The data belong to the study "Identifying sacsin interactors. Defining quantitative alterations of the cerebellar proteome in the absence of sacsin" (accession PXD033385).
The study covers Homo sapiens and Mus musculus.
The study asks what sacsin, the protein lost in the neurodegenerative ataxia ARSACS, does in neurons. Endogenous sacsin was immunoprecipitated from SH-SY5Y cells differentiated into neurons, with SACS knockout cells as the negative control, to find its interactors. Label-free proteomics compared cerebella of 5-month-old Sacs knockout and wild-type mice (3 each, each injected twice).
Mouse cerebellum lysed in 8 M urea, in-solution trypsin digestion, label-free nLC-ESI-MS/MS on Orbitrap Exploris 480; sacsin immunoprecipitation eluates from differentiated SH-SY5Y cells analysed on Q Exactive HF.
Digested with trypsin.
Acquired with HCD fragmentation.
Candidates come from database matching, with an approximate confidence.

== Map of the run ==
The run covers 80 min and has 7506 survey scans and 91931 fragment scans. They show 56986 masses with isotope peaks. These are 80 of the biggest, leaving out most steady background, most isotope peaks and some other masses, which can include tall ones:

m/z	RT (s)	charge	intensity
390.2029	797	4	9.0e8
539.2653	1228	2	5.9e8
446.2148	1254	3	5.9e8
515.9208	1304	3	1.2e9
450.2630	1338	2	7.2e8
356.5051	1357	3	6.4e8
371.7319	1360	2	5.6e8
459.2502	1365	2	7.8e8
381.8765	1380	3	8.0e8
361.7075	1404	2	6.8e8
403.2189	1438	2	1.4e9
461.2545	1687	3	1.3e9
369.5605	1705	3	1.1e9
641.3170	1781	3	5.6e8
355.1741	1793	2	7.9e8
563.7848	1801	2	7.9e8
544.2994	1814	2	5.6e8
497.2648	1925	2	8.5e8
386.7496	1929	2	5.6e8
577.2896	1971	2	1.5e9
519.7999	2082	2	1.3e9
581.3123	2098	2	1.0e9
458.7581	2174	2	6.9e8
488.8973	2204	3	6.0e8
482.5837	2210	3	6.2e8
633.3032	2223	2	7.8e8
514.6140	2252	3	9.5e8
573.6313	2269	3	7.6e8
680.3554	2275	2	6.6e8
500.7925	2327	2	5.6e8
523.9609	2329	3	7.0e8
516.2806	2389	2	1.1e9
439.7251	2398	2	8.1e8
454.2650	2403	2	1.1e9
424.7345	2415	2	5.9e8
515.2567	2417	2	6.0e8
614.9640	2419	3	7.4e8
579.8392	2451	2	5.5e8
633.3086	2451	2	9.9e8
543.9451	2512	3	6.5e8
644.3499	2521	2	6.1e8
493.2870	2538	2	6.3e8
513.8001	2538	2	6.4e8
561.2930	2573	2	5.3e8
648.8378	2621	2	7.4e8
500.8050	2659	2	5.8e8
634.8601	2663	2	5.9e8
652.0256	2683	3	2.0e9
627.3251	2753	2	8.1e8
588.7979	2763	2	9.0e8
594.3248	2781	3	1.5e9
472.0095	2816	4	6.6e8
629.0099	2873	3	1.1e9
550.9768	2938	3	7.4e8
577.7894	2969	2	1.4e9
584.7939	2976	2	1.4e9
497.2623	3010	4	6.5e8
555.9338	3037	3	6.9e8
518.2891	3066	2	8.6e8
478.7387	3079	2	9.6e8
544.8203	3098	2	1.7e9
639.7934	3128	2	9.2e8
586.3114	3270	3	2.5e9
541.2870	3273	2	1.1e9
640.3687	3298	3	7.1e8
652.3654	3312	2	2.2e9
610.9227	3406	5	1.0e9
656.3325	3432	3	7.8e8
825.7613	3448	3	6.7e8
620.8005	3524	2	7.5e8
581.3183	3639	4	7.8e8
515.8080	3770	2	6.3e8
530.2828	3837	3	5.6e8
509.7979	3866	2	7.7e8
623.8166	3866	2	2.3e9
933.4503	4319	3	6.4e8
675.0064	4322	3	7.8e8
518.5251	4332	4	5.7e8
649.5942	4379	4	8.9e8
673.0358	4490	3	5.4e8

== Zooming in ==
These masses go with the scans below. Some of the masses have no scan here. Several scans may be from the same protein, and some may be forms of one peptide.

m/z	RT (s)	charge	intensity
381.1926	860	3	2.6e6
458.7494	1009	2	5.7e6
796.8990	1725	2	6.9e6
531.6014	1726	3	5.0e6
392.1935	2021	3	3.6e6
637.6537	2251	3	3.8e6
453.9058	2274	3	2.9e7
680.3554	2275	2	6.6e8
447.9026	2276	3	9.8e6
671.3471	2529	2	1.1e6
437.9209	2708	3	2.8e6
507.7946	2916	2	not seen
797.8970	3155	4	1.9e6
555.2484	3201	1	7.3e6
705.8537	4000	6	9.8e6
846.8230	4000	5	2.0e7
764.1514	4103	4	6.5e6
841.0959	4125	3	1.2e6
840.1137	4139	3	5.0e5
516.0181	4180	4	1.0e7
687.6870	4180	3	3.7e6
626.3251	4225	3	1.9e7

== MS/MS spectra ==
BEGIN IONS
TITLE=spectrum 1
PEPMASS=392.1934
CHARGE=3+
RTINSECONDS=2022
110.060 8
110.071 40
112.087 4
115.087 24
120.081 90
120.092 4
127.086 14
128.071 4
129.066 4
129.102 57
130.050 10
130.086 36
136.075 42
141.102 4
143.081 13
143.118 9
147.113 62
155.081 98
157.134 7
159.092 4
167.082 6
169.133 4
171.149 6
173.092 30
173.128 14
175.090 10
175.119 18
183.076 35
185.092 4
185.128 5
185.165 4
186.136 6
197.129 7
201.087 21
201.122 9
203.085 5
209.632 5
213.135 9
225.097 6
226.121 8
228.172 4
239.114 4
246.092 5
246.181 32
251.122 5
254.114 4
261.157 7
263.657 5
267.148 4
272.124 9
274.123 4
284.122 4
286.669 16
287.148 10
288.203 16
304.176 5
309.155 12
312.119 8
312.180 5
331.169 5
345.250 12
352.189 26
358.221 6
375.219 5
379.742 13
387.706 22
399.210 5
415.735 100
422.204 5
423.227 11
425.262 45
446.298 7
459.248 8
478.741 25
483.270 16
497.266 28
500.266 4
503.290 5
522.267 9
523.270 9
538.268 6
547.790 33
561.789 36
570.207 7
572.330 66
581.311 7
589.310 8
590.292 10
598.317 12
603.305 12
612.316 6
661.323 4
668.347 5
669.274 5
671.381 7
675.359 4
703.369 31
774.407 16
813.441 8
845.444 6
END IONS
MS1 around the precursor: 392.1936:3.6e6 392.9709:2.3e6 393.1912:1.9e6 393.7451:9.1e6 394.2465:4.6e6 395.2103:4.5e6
Annotated peaks: 288.203 y2, 425.262 y3, 213.135 y3^2, 572.330 y4, 286.669 y4^2, 703.369 y5, 352.189 y5^2, 774.407 y6, 387.706 y6^2, 845.444 y7, 423.227 y7^2, 523.270 y9^2, 201.087 b2, 478.741 y8-18^2, 183.076 b2-18, 312.119 b3-18, 173.092 a2, 254.114 AEA-18 internal, 272.124 AEA internal, 274.123 AAM internal, 110.071 Imm-H, 112.087 Imm-R-17, 120.081 Imm-F
Assignment: EAEAAMFHRL (prob. 99%)
Protein: a variant or close relative of Pyruvate kinase PKM (Pkm, P52480)

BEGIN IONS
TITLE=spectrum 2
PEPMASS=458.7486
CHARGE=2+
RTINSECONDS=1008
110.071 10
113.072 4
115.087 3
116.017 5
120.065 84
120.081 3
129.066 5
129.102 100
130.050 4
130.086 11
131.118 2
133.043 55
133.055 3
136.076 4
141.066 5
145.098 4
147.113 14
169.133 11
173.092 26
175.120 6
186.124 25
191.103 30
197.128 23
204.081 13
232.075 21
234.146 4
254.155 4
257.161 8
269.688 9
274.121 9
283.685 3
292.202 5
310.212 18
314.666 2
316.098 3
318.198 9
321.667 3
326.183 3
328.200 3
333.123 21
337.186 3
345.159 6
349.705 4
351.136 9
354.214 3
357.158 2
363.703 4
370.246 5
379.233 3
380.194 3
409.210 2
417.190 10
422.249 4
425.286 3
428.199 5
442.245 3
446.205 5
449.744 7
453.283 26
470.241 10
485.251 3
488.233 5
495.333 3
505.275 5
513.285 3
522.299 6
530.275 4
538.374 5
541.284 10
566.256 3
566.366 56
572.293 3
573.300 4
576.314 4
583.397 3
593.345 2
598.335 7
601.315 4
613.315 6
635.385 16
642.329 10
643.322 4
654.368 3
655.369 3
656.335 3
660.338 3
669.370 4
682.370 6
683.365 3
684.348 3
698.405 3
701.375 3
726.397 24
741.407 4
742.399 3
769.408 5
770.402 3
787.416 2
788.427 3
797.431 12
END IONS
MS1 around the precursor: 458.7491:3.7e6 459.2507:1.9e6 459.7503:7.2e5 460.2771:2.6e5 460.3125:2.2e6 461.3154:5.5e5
Annotated peaks: 120.065 y1, 191.103 y2, 351.136 y3, 660.338 y6, 788.427 y7, 129.066 b2, 257.161 b3, 354.214 b4, 453.283 b5, 566.366 b6, 283.685 b6^2, 726.397 b7, 363.703 b7^2, 797.431 b8, 173.092 y2-18, 333.123 y3-18, 446.205 y4-18, 642.329 y6-18, 337.186 b4-17, 425.286 a5, 538.374 a6, 698.405 a7, 449.744 precursor-18^2, 310.212 PVI internal, 345.159 IC[Carbamidomethyl]A internal, 470.241 PVIC[Carbamidomethyl] internal, 541.284 PVIC[Carbamidomethyl]A internal, 133.043 Imm-C(cam)
Assignment: AGKPVIC[Carbamidomethyl]AT (prob. 99%)
Protein: Pyruvate kinase PKM (Pkm, P52480)

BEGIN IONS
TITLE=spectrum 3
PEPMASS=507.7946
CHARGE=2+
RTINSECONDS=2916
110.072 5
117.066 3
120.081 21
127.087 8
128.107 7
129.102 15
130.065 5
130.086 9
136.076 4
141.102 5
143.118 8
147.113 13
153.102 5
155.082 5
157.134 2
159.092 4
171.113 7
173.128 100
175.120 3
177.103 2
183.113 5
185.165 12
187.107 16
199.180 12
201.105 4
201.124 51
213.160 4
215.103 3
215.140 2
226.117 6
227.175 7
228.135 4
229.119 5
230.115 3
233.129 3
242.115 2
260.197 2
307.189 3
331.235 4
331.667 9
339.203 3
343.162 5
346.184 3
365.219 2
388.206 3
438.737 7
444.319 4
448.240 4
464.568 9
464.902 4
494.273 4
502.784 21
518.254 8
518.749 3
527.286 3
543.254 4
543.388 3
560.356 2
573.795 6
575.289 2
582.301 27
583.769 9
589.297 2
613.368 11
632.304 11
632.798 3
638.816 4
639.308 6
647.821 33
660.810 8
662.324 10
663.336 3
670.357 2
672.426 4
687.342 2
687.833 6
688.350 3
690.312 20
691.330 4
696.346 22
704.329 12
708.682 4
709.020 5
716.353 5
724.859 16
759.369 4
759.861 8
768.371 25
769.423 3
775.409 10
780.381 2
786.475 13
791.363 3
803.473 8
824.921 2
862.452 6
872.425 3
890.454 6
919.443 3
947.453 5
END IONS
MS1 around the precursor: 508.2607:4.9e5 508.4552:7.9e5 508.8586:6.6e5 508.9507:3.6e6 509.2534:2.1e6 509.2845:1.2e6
Annotated peaks: 147.113 y1, 260.197 y2, 331.235 y3, 444.319 y4, 543.388 y5, 672.426 y6, 786.475 y7, 229.119 b2, 343.162 b3, 129.102 y1-18, 130.086 y1-17, 201.124 a2
Assignment: DLNEVIAIK (prob. 90%)
Protein: Golgb1 protein (Golgb1, B2RWW2)

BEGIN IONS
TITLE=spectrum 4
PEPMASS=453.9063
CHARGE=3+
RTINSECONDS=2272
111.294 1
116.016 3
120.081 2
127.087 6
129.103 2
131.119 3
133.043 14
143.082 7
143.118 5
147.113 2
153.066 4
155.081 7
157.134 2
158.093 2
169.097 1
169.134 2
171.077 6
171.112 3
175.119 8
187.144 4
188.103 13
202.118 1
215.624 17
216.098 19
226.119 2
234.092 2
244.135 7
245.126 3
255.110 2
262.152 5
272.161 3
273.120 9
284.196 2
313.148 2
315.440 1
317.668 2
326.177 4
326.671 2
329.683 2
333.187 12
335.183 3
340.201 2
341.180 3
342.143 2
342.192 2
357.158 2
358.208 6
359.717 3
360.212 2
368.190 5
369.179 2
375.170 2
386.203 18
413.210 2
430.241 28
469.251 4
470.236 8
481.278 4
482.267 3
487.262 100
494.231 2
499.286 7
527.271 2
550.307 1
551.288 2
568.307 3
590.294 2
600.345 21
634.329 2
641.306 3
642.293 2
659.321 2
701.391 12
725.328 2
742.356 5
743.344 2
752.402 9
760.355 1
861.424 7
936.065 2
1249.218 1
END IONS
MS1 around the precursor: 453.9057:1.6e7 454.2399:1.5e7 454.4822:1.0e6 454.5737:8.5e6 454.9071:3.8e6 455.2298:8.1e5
Annotated peaks: 175.119 y1, 262.152 y2, 333.187 y3, 430.241 y4, 215.624 y4^2, 487.262 y5, 244.135 y5^2, 600.345 y6, 701.391 y7, 861.424 y8, 216.098 b2, 273.120 b3, 386.203 b4, 499.286 b5, 659.321 b6, 158.093 y1-17, 413.210 y4-17, 469.251 y5-18, 470.236 y5-17, 342.192 y7-18^2, 255.110 b3-18, 368.190 b4-18, 369.179 b4-17, 481.278 b5-18, 641.306 b6-18, 642.293 b6-17, 742.356 b7-18, 743.344 b7-17, 188.103 a2, 245.126 a3, 358.208 a4, 127.087 GP-28 internal, 143.118 GI-28 internal, 155.081 GP internal, 169.097 PA internal, 171.112 GI internal, 226.119 GPA internal, 272.161 TGI internal, 284.196 GII internal, 313.148 GPAS internal, 357.158 IC[Carbamidomethyl]T-18 internal, 375.170 IC[Carbamidomethyl]T internal, 133.043 Imm-C(cam)
Assignment: NTGIIC[Carbamidomethyl]TIGPASR (prob. 99%)
Protein: Pyruvate kinase PKM (Pkm, P52480)

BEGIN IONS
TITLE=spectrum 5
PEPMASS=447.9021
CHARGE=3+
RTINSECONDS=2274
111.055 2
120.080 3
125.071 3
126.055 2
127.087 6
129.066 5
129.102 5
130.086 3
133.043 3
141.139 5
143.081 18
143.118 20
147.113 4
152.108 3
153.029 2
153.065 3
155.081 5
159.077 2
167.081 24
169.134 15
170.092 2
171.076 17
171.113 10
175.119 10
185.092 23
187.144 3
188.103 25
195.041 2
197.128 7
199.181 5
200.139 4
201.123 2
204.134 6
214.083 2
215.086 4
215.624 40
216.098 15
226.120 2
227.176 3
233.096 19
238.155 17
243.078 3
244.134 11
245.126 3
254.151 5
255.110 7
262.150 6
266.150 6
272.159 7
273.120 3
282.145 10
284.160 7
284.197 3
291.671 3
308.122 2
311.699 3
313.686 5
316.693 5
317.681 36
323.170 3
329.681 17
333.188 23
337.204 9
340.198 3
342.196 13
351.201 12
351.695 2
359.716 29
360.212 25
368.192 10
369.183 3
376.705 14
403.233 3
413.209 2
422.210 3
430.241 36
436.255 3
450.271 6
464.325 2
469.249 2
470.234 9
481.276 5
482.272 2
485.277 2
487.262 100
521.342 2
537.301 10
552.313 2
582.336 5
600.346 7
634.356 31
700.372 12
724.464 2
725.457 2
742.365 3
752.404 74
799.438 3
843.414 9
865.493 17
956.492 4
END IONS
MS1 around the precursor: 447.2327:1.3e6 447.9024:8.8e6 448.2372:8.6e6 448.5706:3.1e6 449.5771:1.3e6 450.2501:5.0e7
Compared with scan 4, the neutral mass is about 18.01 Da lighter. The peaks in common include scan 4's y1, y2, y3, y4, y4^2, y5, y5^2 and y6. Shifted by that mass: scan 4's y8 to 843.414.
Annotated peaks: 175.119 y1, 262.150 y2, 333.188 y3, 430.241 y4, 215.624 y4^2, 487.262 y5, 244.134 y5^2, 600.346 y6, 342.196 y7^2, 843.414 y8, 422.210 y8^2, 956.492 y9, 216.098 b2, 273.120 b3, 469.249 y5-18, 470.234 y5-17, 582.336 y6-18, 291.671 y6-18^2, 255.110 b3-18, 368.192 b4-18, 481.276 b5-18, 188.103 a2, 245.126 a3, 226.120 GPA internal, 254.151 T[Dehydrated]IG internal, 272.159 TGI internal, 284.197 GII internal, 351.201 T[Dehydrated]IGP internal, 133.043 Imm-C(cam)
Assignment: NTGIIC[Carbamidomethyl]T[Dehydrated]IGPASR (prob. 85%)
Protein: Pyruvate kinase PKM (Pkm, P52480)

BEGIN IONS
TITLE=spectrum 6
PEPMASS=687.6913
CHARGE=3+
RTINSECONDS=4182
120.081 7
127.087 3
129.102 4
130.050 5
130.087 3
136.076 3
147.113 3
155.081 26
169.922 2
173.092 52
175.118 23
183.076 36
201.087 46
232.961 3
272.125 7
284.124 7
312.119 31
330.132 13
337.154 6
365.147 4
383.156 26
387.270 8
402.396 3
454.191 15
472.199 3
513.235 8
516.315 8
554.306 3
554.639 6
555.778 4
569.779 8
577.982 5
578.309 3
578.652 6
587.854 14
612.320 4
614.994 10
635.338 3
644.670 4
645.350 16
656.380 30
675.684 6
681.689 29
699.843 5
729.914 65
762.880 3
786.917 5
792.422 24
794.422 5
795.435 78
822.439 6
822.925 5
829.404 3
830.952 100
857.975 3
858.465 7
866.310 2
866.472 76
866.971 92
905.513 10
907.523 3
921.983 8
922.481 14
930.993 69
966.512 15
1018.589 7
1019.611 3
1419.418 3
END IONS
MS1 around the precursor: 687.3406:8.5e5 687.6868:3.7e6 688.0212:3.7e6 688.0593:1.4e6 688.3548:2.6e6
Against scan 1, this peptide measures about 886.49 Da heavier. Shared peaks include that scan's b2. Moved by the same mass, divided by the ion's charge: that scan's y3^2 to 656.380 (y10^2 here), y4^2 to 729.914 (y11^2 here), y5^2 to 795.435 (y12^2 here), y6^2 to 830.952 (y13^2 here), y7^2 to 866.472 (y14^2 here).
Annotated peaks: 175.118 y1, 387.270 y3, 516.315 y4, 645.350 y5, 792.422 y6, 905.513 y7, 1018.589 y8, 587.854 y9^2, 656.380 y10^2, 729.914 y11^2, 795.435 y12^2, 830.952 y13^2, 866.472 y14^2, 577.982 y14^3, 930.993 y15^2, 966.512 y16^2, 201.087 b2, 330.132 b3, 472.199 b5, 786.917 y12-17^2, 822.439 y13-17^2, 921.983 y15-18^2, 922.481 y15-17^2, 183.076 b2-18, 312.119 b3-18, 383.156 b4-18, 454.191 b5-18, 513.235 b9-18^2, 569.779 b10-18^2, 699.843 b12-18^2, 173.092 a2, 681.689 precursor-18^3, 272.125 AEA internal, 120.081 Imm-F, 866.971 y14^2+i
Assignment: EAEAAMFHRLLFEELVR (prob. 99%)
Protein: a variant or close relative of Pyruvate kinase PKM (Pkm, P52480)

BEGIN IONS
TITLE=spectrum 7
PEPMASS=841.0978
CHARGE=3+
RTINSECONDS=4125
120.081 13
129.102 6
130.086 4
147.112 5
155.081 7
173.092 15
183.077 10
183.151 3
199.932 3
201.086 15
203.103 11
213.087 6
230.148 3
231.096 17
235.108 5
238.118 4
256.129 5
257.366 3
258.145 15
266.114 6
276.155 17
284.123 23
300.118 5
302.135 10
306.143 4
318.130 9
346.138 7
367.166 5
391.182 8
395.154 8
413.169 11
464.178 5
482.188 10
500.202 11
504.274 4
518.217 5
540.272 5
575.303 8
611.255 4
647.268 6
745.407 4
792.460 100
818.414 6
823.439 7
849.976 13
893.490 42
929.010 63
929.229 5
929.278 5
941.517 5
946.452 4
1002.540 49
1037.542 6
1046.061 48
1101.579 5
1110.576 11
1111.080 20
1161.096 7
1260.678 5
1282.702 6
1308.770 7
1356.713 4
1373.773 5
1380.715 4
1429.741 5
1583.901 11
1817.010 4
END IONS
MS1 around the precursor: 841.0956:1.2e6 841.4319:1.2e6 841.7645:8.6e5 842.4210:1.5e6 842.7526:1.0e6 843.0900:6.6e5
Annotated peaks: 147.112 y1, 276.155 y2, 391.182 y3, 575.303 y5, 745.407 y7, 941.517 y9, 1260.678 y11, 1373.773 y12, 1583.901 y14, 792.460 y14^2, 849.976 y15^2, 893.490 y16^2, 929.010 y17^2, 1002.540 y18^2, 1046.061 y19^2, 1110.576 y20^2, 1161.096 y21^2, 201.086 b2, 302.135 b3, 129.102 y1-18, 130.086 y1-17, 258.145 y2-18, 1037.542 y19-17^2, 1101.579 y20-18^2, 183.077 b2-18, 284.123 b3-18, 413.169 b4-18, 500.202 b5-18, 647.268 b6-18, 173.092 a2, 203.103 TE-28 internal, 213.087 DP internal, 231.096 TE internal, 235.108 SF internal, 300.118 SDP internal, 306.143 SFA internal, 318.130 TES internal, 120.081 Imm-F, 1111.080 y20^2+i
Assignment: EATESFASDPILYRPVAVALDT[Formyl]K (prob. 90%)
Protein: Pyruvate kinase PKM (Pkm, P52480)

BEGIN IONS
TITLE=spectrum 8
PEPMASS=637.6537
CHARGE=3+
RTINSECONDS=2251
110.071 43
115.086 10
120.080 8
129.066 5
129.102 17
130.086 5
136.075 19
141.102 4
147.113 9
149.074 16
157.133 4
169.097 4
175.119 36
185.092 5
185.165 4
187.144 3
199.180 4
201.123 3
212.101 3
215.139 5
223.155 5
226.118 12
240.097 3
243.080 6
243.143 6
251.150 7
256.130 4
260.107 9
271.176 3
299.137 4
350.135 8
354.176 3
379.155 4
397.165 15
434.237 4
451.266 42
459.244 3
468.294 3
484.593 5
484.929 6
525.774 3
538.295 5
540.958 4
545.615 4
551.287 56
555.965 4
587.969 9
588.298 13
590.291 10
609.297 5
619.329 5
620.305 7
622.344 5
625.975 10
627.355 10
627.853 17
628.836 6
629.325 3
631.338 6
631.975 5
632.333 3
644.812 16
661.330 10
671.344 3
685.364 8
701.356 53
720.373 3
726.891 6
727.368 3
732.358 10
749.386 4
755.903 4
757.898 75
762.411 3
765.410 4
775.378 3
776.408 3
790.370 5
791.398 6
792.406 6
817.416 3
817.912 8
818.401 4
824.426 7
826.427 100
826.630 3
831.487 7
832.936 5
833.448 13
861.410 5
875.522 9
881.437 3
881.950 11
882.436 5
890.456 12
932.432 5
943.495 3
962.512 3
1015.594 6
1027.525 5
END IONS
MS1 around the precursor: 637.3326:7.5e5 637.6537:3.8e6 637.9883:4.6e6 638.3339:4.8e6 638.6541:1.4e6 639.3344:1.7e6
Annotated peaks: 175.119 y1, 459.244 y3, 590.291 y4, 661.330 y5, 732.358 y6, 861.410 y7, 932.432 y8, 609.297 y10^2, 644.812 y11^2, 701.356 y12^2, 757.898 y13^2, 826.427 y14^2, 551.287 y14^3, 890.456 y15^2, 260.107 b2, 397.165 b3, 525.774 b9^2, 749.386 y13-17^2, 817.416 y14-18^2, 817.912 y14-17^2, 881.437 y15-18^2, 881.950 y15-17^2, 243.080 b2-17, 379.155 b3-18, 833.448 b7-17, 791.398 b14-18^2, 631.975 precursor-17^3, 223.155 HL-28 internal, 251.150 HL internal, 110.071 Imm-H, 120.080 Imm-F
Assignment: MQHLIAREAEAAMFHR (prob. 99%)
Protein: a variant or close relative of Pyruvate kinase PKM (Pkm, P52480)

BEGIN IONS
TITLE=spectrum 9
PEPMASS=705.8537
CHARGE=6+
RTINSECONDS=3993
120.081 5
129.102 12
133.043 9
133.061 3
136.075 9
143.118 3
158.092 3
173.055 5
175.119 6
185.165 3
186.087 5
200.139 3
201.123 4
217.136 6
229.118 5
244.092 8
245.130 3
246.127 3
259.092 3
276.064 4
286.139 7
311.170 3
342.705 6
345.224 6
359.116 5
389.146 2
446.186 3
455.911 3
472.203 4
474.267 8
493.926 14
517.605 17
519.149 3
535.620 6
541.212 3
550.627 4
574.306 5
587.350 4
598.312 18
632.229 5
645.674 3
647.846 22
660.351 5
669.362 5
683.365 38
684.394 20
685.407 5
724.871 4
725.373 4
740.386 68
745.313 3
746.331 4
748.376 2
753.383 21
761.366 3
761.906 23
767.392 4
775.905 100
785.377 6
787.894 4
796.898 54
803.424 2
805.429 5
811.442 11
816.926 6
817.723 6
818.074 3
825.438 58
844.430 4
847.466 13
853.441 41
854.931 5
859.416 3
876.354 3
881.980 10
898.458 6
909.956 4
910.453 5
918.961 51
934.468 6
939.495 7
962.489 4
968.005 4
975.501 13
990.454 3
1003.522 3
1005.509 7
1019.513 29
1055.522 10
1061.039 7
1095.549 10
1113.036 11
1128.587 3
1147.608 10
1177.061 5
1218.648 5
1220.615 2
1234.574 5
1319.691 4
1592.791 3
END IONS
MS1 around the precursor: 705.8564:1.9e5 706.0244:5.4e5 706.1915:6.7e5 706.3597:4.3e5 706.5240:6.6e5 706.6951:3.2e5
Annotated peaks: 175.119 y1, 345.224 y3, 474.267 y4, 587.350 y5, 342.705 y6^2, 847.466 y7, 962.489 y8, 1019.513 y9, 1147.608 y10, 574.306 y10^2, 1218.648 y11, 1319.691 y12, 660.351 y12^2, 724.871 y13^2, 753.383 y14^2, 1592.791 y15, 796.898 y15^2, 853.441 y16^2, 918.961 y17^2, 975.501 y18^2, 1055.522 y19^2, 1113.036 y20^2, 1177.061 y22^2, 1234.574 y23^2, 598.312 b11^2, 647.846 b12^2, 683.365 b13^2, 455.911 b13^3, 740.386 b14^2, 493.926 b14^3, 775.905 b15^2, 517.605 b15^3, 825.438 b16^2, 550.627 b16^3, 881.980 b17^2, 939.495 b18^2, 968.005 b19^2, 645.674 b19^3, 1003.522 b20^2, 1061.039 b21^2, 158.092 y1-17, 787.894 y15-18^2, 844.430 y16-18^2, 909.956 y17-18^2, 910.453 y17-17^2, 767.392 b15-17^2, 816.926 b16-17^2, 173.055 DG internal, 186.087 AN internal, 200.139 AK internal, 201.123 LS internal, 217.136 IM-28 internal, 229.118 LD internal, 244.092 DGA internal, 245.130 IM internal, 276.064 DC[Carbamidomethyl] internal, 286.139 DVA internal, 359.116 DGAD internal, 389.146 DC[Carbamidomethyl]I internal, 133.043 Imm-C(cam), 136.075 Imm-Y, 725.373 y13^2+i
Assignment: KPRPTRAEGSDVANAVLDGADC[Carbamidomethyl]IMLSGETAKGDYPLEAVR (prob. 99%)
Protein: Pyruvate kinase PKM (Pkm, P52480)

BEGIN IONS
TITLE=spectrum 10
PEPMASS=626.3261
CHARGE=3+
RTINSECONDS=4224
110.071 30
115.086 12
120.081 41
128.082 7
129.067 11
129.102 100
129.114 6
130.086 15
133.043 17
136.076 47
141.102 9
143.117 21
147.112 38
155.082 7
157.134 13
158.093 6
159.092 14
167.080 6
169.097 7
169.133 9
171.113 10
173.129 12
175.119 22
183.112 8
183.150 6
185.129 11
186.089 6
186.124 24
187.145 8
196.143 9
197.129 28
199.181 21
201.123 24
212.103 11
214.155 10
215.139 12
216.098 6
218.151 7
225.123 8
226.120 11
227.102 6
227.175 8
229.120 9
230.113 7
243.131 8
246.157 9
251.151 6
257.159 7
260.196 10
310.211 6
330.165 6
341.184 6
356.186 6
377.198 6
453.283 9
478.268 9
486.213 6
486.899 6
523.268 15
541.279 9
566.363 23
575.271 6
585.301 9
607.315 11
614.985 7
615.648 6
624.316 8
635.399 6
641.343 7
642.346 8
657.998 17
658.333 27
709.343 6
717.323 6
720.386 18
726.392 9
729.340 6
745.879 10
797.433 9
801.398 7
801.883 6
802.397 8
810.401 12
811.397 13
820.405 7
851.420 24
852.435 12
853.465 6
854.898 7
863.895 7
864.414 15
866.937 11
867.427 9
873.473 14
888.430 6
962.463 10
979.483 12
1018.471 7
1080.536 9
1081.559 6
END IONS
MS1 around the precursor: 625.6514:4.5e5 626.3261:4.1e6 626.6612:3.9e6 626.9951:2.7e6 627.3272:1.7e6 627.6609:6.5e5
Compared with scan 2, this peptide measures about 960.47 Da heavier. Shared peaks include that scan's b2, b3, b5, b6, b7 and b8. Moved by the same mass: that scan's y1 to 1080.536 (y9 here).
Annotated peaks: 147.112 y1, 260.196 y2, 478.268 y4, 607.315 y5, 720.386 y6, 851.420 y7, 979.483 y8, 1080.536 y9, 129.067 b2, 257.159 b3, 453.283 b5, 566.363 b6, 726.392 b7, 797.433 b8, 129.102 y1-18, 130.086 y1-17, 962.463 y8-17, 802.397 y14-17^2, 120.081 b3-18^2, 169.097 b4-17^2, 310.211 PVI internal, 330.165 LES internal, 541.279 PVIC[Carbamidomethyl]A internal, 133.043 Imm-C(cam)
Assignment: AGKPVIC[Carbamidomethyl]ATQMLESMIK (prob. 99%)
Protein: Pyruvate kinase PKM (Pkm, P52480)

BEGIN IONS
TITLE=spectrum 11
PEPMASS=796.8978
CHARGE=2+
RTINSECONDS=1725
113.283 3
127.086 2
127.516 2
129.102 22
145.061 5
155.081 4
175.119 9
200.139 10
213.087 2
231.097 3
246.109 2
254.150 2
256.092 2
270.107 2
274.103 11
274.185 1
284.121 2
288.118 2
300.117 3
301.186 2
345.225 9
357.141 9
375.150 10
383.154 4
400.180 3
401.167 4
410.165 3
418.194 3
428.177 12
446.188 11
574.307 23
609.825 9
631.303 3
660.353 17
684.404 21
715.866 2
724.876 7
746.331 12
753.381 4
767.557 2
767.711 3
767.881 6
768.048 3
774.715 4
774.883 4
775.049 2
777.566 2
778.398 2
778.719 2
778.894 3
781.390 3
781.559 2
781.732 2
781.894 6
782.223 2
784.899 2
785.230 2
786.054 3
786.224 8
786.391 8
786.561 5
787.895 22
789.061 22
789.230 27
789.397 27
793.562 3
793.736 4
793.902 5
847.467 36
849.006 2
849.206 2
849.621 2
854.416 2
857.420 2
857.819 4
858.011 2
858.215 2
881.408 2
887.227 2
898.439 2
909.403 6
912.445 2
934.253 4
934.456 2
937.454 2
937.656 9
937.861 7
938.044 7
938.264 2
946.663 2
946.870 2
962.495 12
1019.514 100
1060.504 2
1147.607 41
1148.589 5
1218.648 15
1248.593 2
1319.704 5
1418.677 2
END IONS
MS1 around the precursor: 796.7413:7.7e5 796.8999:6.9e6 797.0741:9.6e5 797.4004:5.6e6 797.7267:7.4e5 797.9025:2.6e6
Against scan 9, this peptide measures about 2637.30 Da lighter. Shared peaks include scan 9's y9, y10, y10^2, y11, y12, y12^2, y13^2 and y14^2.
Annotated peaks: 175.119 y1, 274.185 y2, 345.225 y3, 684.404 y6, 847.467 y7, 962.495 y8, 1019.514 y9, 1147.607 y10, 574.307 y10^2, 1218.648 y11, 609.825 y11^2, 1319.704 y12, 660.353 y12^2, 724.876 y13^2, 753.381 y14^2, 145.061 b2, 274.103 b3, 375.150 b4, 446.188 b5, 631.303 b7, 746.331 b8, 909.403 b9, 1418.677 b14, 715.866 y13-18^2, 256.092 b3-18, 357.141 b4-18, 428.177 b5-18, 246.109 a3, 418.194 a5, 787.895 precursor-18^2, 200.139 AK internal, 213.087 ET-18 internal, 231.097 ET internal, 270.107 GET-18 internal, 288.118 GET internal, 301.186 TAK internal
Assignment: SGETAKGDYPLEAVR (prob. 99%)
Protein: Pyruvate kinase PKM (Pkm, P52480)

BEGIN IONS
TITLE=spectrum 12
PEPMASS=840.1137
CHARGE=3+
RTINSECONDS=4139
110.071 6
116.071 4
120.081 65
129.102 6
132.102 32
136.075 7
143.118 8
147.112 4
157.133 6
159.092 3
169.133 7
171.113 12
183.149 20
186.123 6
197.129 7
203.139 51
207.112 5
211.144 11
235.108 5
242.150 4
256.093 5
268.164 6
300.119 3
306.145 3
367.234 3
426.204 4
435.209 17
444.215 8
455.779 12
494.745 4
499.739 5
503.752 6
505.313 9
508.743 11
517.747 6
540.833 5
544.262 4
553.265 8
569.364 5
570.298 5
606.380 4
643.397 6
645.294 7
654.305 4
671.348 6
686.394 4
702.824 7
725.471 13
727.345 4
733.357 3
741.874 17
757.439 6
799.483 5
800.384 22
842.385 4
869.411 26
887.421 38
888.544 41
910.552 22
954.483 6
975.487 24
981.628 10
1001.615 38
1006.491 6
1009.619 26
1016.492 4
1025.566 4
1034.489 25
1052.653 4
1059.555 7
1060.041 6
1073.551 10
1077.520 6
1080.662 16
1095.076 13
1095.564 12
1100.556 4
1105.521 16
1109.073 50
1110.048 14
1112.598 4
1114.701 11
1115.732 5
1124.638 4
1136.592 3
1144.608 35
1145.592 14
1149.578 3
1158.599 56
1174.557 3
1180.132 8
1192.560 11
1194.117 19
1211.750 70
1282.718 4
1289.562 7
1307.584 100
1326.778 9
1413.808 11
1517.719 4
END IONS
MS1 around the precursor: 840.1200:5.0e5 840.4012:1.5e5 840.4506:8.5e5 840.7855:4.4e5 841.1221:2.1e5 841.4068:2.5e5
Annotated peaks: 132.102 y1, 203.139 y2, 569.364 y6, 725.471 y7, 1001.615 y9, 1114.701 y10, 1211.750 y11, 606.380 y11^2, 1326.778 y12, 1413.808 y13, 570.298 b5, 671.348 b6, 800.384 b7, 887.421 b8, 444.215 b8^2, 1034.489 b9, 517.747 b9^2, 1105.521 b10, 553.265 b10^2, 1192.560 b11, 1307.584 b12, 654.305 b12^2, 702.824 b13^2, 1517.719 b14, 975.487 b17^2, 1073.551 b19^2, 1109.073 b20^2, 1158.599 b21^2, 1194.117 b22^2, 1144.608 y21-17^2, 869.411 b8-18, 435.209 b8-18^2, 508.743 b9-18^2, 544.262 b10-18^2, 1174.557 b11-18, 1289.562 b12-18, 645.294 b12-18^2, 1100.556 b20-17^2, 186.123 a2, 1006.491 a9, 143.118 VA-28 internal, 169.133 PV-28 internal, 171.113 VA internal, 183.149 PI-28 internal, 197.129 PV internal, 207.112 SF-28 internal, 211.144 PI internal, 235.108 SF internal, 242.150 AVA internal, 268.164 PVA internal, 300.119 SDP internal, 306.145 SFA internal, 367.234 PVAV internal, 643.397 PILYR internal, 120.081 Imm-F, 136.075 Imm-Y
Assignment: NVREATESFASDPILYRPVAVAL (prob. 99%)
Protein: Pyruvate kinase PKM (Pkm, P52480)

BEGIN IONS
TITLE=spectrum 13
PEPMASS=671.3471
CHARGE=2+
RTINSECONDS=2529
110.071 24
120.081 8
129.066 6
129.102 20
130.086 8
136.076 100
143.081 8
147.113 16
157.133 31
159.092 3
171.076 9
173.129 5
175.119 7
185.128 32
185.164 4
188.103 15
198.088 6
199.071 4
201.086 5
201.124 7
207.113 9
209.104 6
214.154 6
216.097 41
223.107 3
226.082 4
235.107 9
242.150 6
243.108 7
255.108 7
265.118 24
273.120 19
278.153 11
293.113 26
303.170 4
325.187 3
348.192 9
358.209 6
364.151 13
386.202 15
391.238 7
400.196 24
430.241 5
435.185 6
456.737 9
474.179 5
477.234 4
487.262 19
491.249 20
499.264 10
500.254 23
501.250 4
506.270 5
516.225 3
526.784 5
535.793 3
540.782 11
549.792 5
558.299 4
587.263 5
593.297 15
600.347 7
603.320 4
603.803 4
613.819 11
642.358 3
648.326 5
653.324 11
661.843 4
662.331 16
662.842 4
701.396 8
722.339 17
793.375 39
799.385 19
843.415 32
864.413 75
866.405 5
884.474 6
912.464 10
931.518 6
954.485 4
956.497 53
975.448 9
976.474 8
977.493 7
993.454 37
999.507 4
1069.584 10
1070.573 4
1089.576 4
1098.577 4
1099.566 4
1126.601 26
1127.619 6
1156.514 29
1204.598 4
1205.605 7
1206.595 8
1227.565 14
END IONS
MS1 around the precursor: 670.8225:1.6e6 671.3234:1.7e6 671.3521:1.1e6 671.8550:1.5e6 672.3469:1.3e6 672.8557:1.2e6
The same neutral mass as scan 5, at another charge, but 4 min later. Shared peaks include scan 5's b2, b3, y1, y4, y5, y6, y8 and y9.
Annotated peaks: 175.119 y1, 430.241 y4, 487.262 y5, 600.347 y6, 843.415 y8, 956.497 y9, 1069.584 y10, 1126.601 y11, 216.097 b2, 273.120 b3, 386.202 b4, 912.464 b9, 526.784 y10-17^2, 198.088 b2-18, 199.071 b2-17, 255.108 b3-18, 188.103 a2, 358.209 a4, 662.842 precursor-17^2
Assignment: NTGIIC[Carbamidomethyl]T[Dehydrated]IGPASR (prob. 85%)
Protein: Pyruvate kinase PKM (Pkm, P52480)

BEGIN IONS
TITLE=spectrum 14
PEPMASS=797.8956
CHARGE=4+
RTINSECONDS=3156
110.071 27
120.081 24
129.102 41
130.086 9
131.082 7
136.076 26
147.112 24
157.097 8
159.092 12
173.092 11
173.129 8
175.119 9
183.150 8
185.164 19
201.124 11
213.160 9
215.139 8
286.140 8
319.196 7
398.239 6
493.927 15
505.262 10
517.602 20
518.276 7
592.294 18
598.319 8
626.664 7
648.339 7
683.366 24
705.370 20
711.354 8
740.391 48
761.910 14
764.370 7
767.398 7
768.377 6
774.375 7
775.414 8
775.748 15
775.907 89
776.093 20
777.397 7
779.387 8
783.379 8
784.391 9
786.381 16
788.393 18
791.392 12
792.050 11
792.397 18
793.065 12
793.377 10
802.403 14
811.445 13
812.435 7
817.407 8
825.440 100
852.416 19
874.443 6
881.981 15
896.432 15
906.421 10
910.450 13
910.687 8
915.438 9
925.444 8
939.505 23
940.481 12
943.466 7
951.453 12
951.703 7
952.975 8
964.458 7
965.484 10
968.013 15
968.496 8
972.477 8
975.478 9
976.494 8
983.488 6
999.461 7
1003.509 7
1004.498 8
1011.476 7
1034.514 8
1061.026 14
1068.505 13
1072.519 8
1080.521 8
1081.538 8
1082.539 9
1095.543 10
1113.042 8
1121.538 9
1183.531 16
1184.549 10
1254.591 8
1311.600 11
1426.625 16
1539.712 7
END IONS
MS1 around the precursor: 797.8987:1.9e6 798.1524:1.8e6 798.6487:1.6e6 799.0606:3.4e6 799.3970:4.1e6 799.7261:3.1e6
Against scan 9, the neutral mass is about 1041.53 Da lighter. Shared peaks include that scan's b15^2, b15^3, b16^2, b17^2, b18^2, b19^2, b20^2 and b21^2.
Annotated peaks: 147.112 y1, 319.196 y3, 505.262 y5, 592.294 y6, 705.370 y7, 852.416 y8, 965.484 y9, 1068.505 y10, 1183.531 y11, 1254.591 y12, 1311.600 y13, 1426.625 y14, 1539.712 y15, 598.319 b11^2, 683.366 b13^2, 740.391 b14^2, 493.927 b14^3, 775.907 b15^2, 517.602 b15^3, 825.440 b16^2, 881.981 b17^2, 939.505 b18^2, 626.664 b18^3, 968.013 b19^2, 1003.509 b20^2, 1061.026 b21^2, 129.102 y1-18, 130.086 y1-17, 201.124 y2-17, 767.398 b15-17^2, 173.092 TA internal, 185.164 VL-28 internal, 213.160 VL internal, 286.140 DVA internal, 398.239 NAVL internal
Assignment: KPRPTRAEGSDVANAVLDGADCIM[Oxidation]LSGETAK (prob. 99%)
Protein: Pyruvate kinase PKM (Pkm, P52480)

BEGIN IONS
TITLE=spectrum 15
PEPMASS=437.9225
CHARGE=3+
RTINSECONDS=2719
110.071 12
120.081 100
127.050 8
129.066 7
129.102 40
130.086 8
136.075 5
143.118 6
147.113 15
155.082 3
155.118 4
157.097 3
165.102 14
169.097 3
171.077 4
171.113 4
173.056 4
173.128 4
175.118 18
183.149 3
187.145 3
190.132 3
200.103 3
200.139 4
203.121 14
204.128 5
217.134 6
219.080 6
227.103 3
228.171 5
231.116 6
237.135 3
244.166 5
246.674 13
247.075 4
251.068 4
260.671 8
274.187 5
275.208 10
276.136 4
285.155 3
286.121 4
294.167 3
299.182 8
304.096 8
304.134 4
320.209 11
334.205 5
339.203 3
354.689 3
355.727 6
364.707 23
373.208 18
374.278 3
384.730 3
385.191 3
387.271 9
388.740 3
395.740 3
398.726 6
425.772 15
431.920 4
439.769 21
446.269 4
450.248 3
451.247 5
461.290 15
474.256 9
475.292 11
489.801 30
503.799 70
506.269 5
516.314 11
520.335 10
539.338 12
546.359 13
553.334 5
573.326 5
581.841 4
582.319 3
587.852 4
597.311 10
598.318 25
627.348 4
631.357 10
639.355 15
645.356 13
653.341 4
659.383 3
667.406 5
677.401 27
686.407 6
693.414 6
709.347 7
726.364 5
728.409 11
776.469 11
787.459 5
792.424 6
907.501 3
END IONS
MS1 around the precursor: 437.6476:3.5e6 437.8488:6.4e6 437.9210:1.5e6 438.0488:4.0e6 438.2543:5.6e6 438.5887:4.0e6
Compared with scan 6, this peptide measures about 749.31 Da lighter. Recurring here: scan 6's y1, y3, y4, y5, y6 and y9^2.
Annotated peaks: 175.118 y1, 274.187 y2, 387.271 y3, 516.314 y4, 645.356 y5, 792.424 y6, 587.852 y9^2, 294.167 b2, 204.128 b3^2, 520.335 b4, 260.671 b4^2, 667.406 b5, 334.205 b5^2, 398.726 b6^2, 627.348 y5-18, 431.920 precursor-18^3, 110.071 Imm-H, 120.081 Imm-F
Assignment: HRLLFEELVR (prob. 99%)
Protein: a variant or close relative of Pyruvate kinase PKM (Pkm, P52480)

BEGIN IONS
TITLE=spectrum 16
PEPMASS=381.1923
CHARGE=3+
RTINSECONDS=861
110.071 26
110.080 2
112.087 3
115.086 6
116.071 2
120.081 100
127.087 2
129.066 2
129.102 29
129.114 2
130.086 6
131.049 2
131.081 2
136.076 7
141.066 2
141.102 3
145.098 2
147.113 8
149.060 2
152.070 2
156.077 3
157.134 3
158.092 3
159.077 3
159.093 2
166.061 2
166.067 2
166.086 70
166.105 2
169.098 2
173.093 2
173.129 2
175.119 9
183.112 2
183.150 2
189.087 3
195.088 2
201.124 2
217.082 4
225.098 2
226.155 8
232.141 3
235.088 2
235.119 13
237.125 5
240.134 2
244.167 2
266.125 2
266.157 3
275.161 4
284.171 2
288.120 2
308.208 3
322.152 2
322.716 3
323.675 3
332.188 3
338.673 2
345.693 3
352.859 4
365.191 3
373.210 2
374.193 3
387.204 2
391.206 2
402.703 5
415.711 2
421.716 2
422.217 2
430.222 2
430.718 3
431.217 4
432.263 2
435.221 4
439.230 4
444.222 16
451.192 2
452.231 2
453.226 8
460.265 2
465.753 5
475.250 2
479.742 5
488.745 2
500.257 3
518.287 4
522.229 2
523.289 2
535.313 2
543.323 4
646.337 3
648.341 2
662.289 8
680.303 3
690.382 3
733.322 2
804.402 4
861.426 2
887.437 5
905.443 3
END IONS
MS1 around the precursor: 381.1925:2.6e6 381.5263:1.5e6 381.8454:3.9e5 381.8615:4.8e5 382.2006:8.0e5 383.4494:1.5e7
Annotated peaks: 166.086 y1, 237.125 y2, 226.155 b2, 460.265 b4, 338.673 b6^2, 374.193 b7^2, 804.402 b8, 402.703 b8^2, 905.443 b9, 453.226 b9^2, 488.745 b10^2, 365.191 b7-18^2, 887.437 b9-18, 444.222 b9-18^2, 479.742 b10-18^2, 129.066 AG internal, 131.081 GT-28 internal, 141.066 GT-18 internal, 145.098 TA-28 internal, 159.077 GT internal, 173.093 TA internal, 189.087 SE-28 internal, 217.082 SE internal, 225.098 HS internal, 235.119 PH internal, 288.120 SEA internal, 322.152 PHS internal, 451.192 PHSE internal, 522.229 PHSEA internal, 110.071 Imm-H, 120.081 Imm-F
Assignment: PKPHSEAGTAF (prob. 99%)
Protein: Pyruvate kinase PKM (Pkm, P52480)

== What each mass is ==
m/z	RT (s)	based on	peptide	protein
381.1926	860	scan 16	PKPHSEAGTAF	Pkm
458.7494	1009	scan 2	AGKPVIC[Carbamidomethyl]AT	Pkm
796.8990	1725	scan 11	SGETAKGDYPLEAVR	Pkm
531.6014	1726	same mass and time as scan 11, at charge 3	SGETAKGDYPLEAVR	Pkm
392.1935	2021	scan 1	EAEAAMFHRL	a variant or close relative of Pkm
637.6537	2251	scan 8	MQHLIAREAEAAMFHR	a variant or close relative of Pkm
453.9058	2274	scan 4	NTGIIC[Carbamidomethyl]TIGPASR	Pkm
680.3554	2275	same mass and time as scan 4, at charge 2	NTGIIC[Carbamidomethyl]TIGPASR	Pkm
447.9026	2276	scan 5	NTGIIC[Carbamidomethyl]T[Dehydrated]IGPASR	Pkm
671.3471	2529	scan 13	NTGIIC[Carbamidomethyl]T[Dehydrated]IGPASR	Pkm
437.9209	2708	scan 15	HRLLFEELVR	a variant or close relative of Pkm
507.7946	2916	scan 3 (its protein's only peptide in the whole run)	DLNEVIAIK	Golgb1 (rests on one peptide)
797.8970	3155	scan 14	KPRPTRAEGSDVANAVLDGADCIM[Oxidation]LSGETAK	Pkm
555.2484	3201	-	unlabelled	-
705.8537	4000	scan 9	KPRPTRAEGSDVANAVLDGADC[Carbamidomethyl]IMLSGETAKGDYPLEAVR	Pkm
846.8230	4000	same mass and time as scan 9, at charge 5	KPRPTRAEGSDVANAVLDGADC[Carbamidomethyl]IMLSGETAKGDYPLEAVR	Pkm
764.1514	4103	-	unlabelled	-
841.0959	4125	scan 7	EATESFASDPILYRPVAVALDT[Formyl]K	Pkm
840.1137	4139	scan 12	NVREATESFASDPILYRPVAVAL	Pkm
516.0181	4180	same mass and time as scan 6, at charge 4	EAEAAMFHRLLFEELVR	a variant or close relative of Pkm
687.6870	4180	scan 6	EAEAAMFHRLLFEELVR	a variant or close relative of Pkm
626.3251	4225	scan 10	AGKPVIC[Carbamidomethyl]ATQMLESMIK	Pkm

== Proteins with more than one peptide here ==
- Scans 1, 2, 4, 5, 6, 7, 8, 9, 10, 11, 12, 13, 14, 15 and 16: 13 peptides of Pyruvate kinase PKM (Pkm, P52480) or of its close relatives.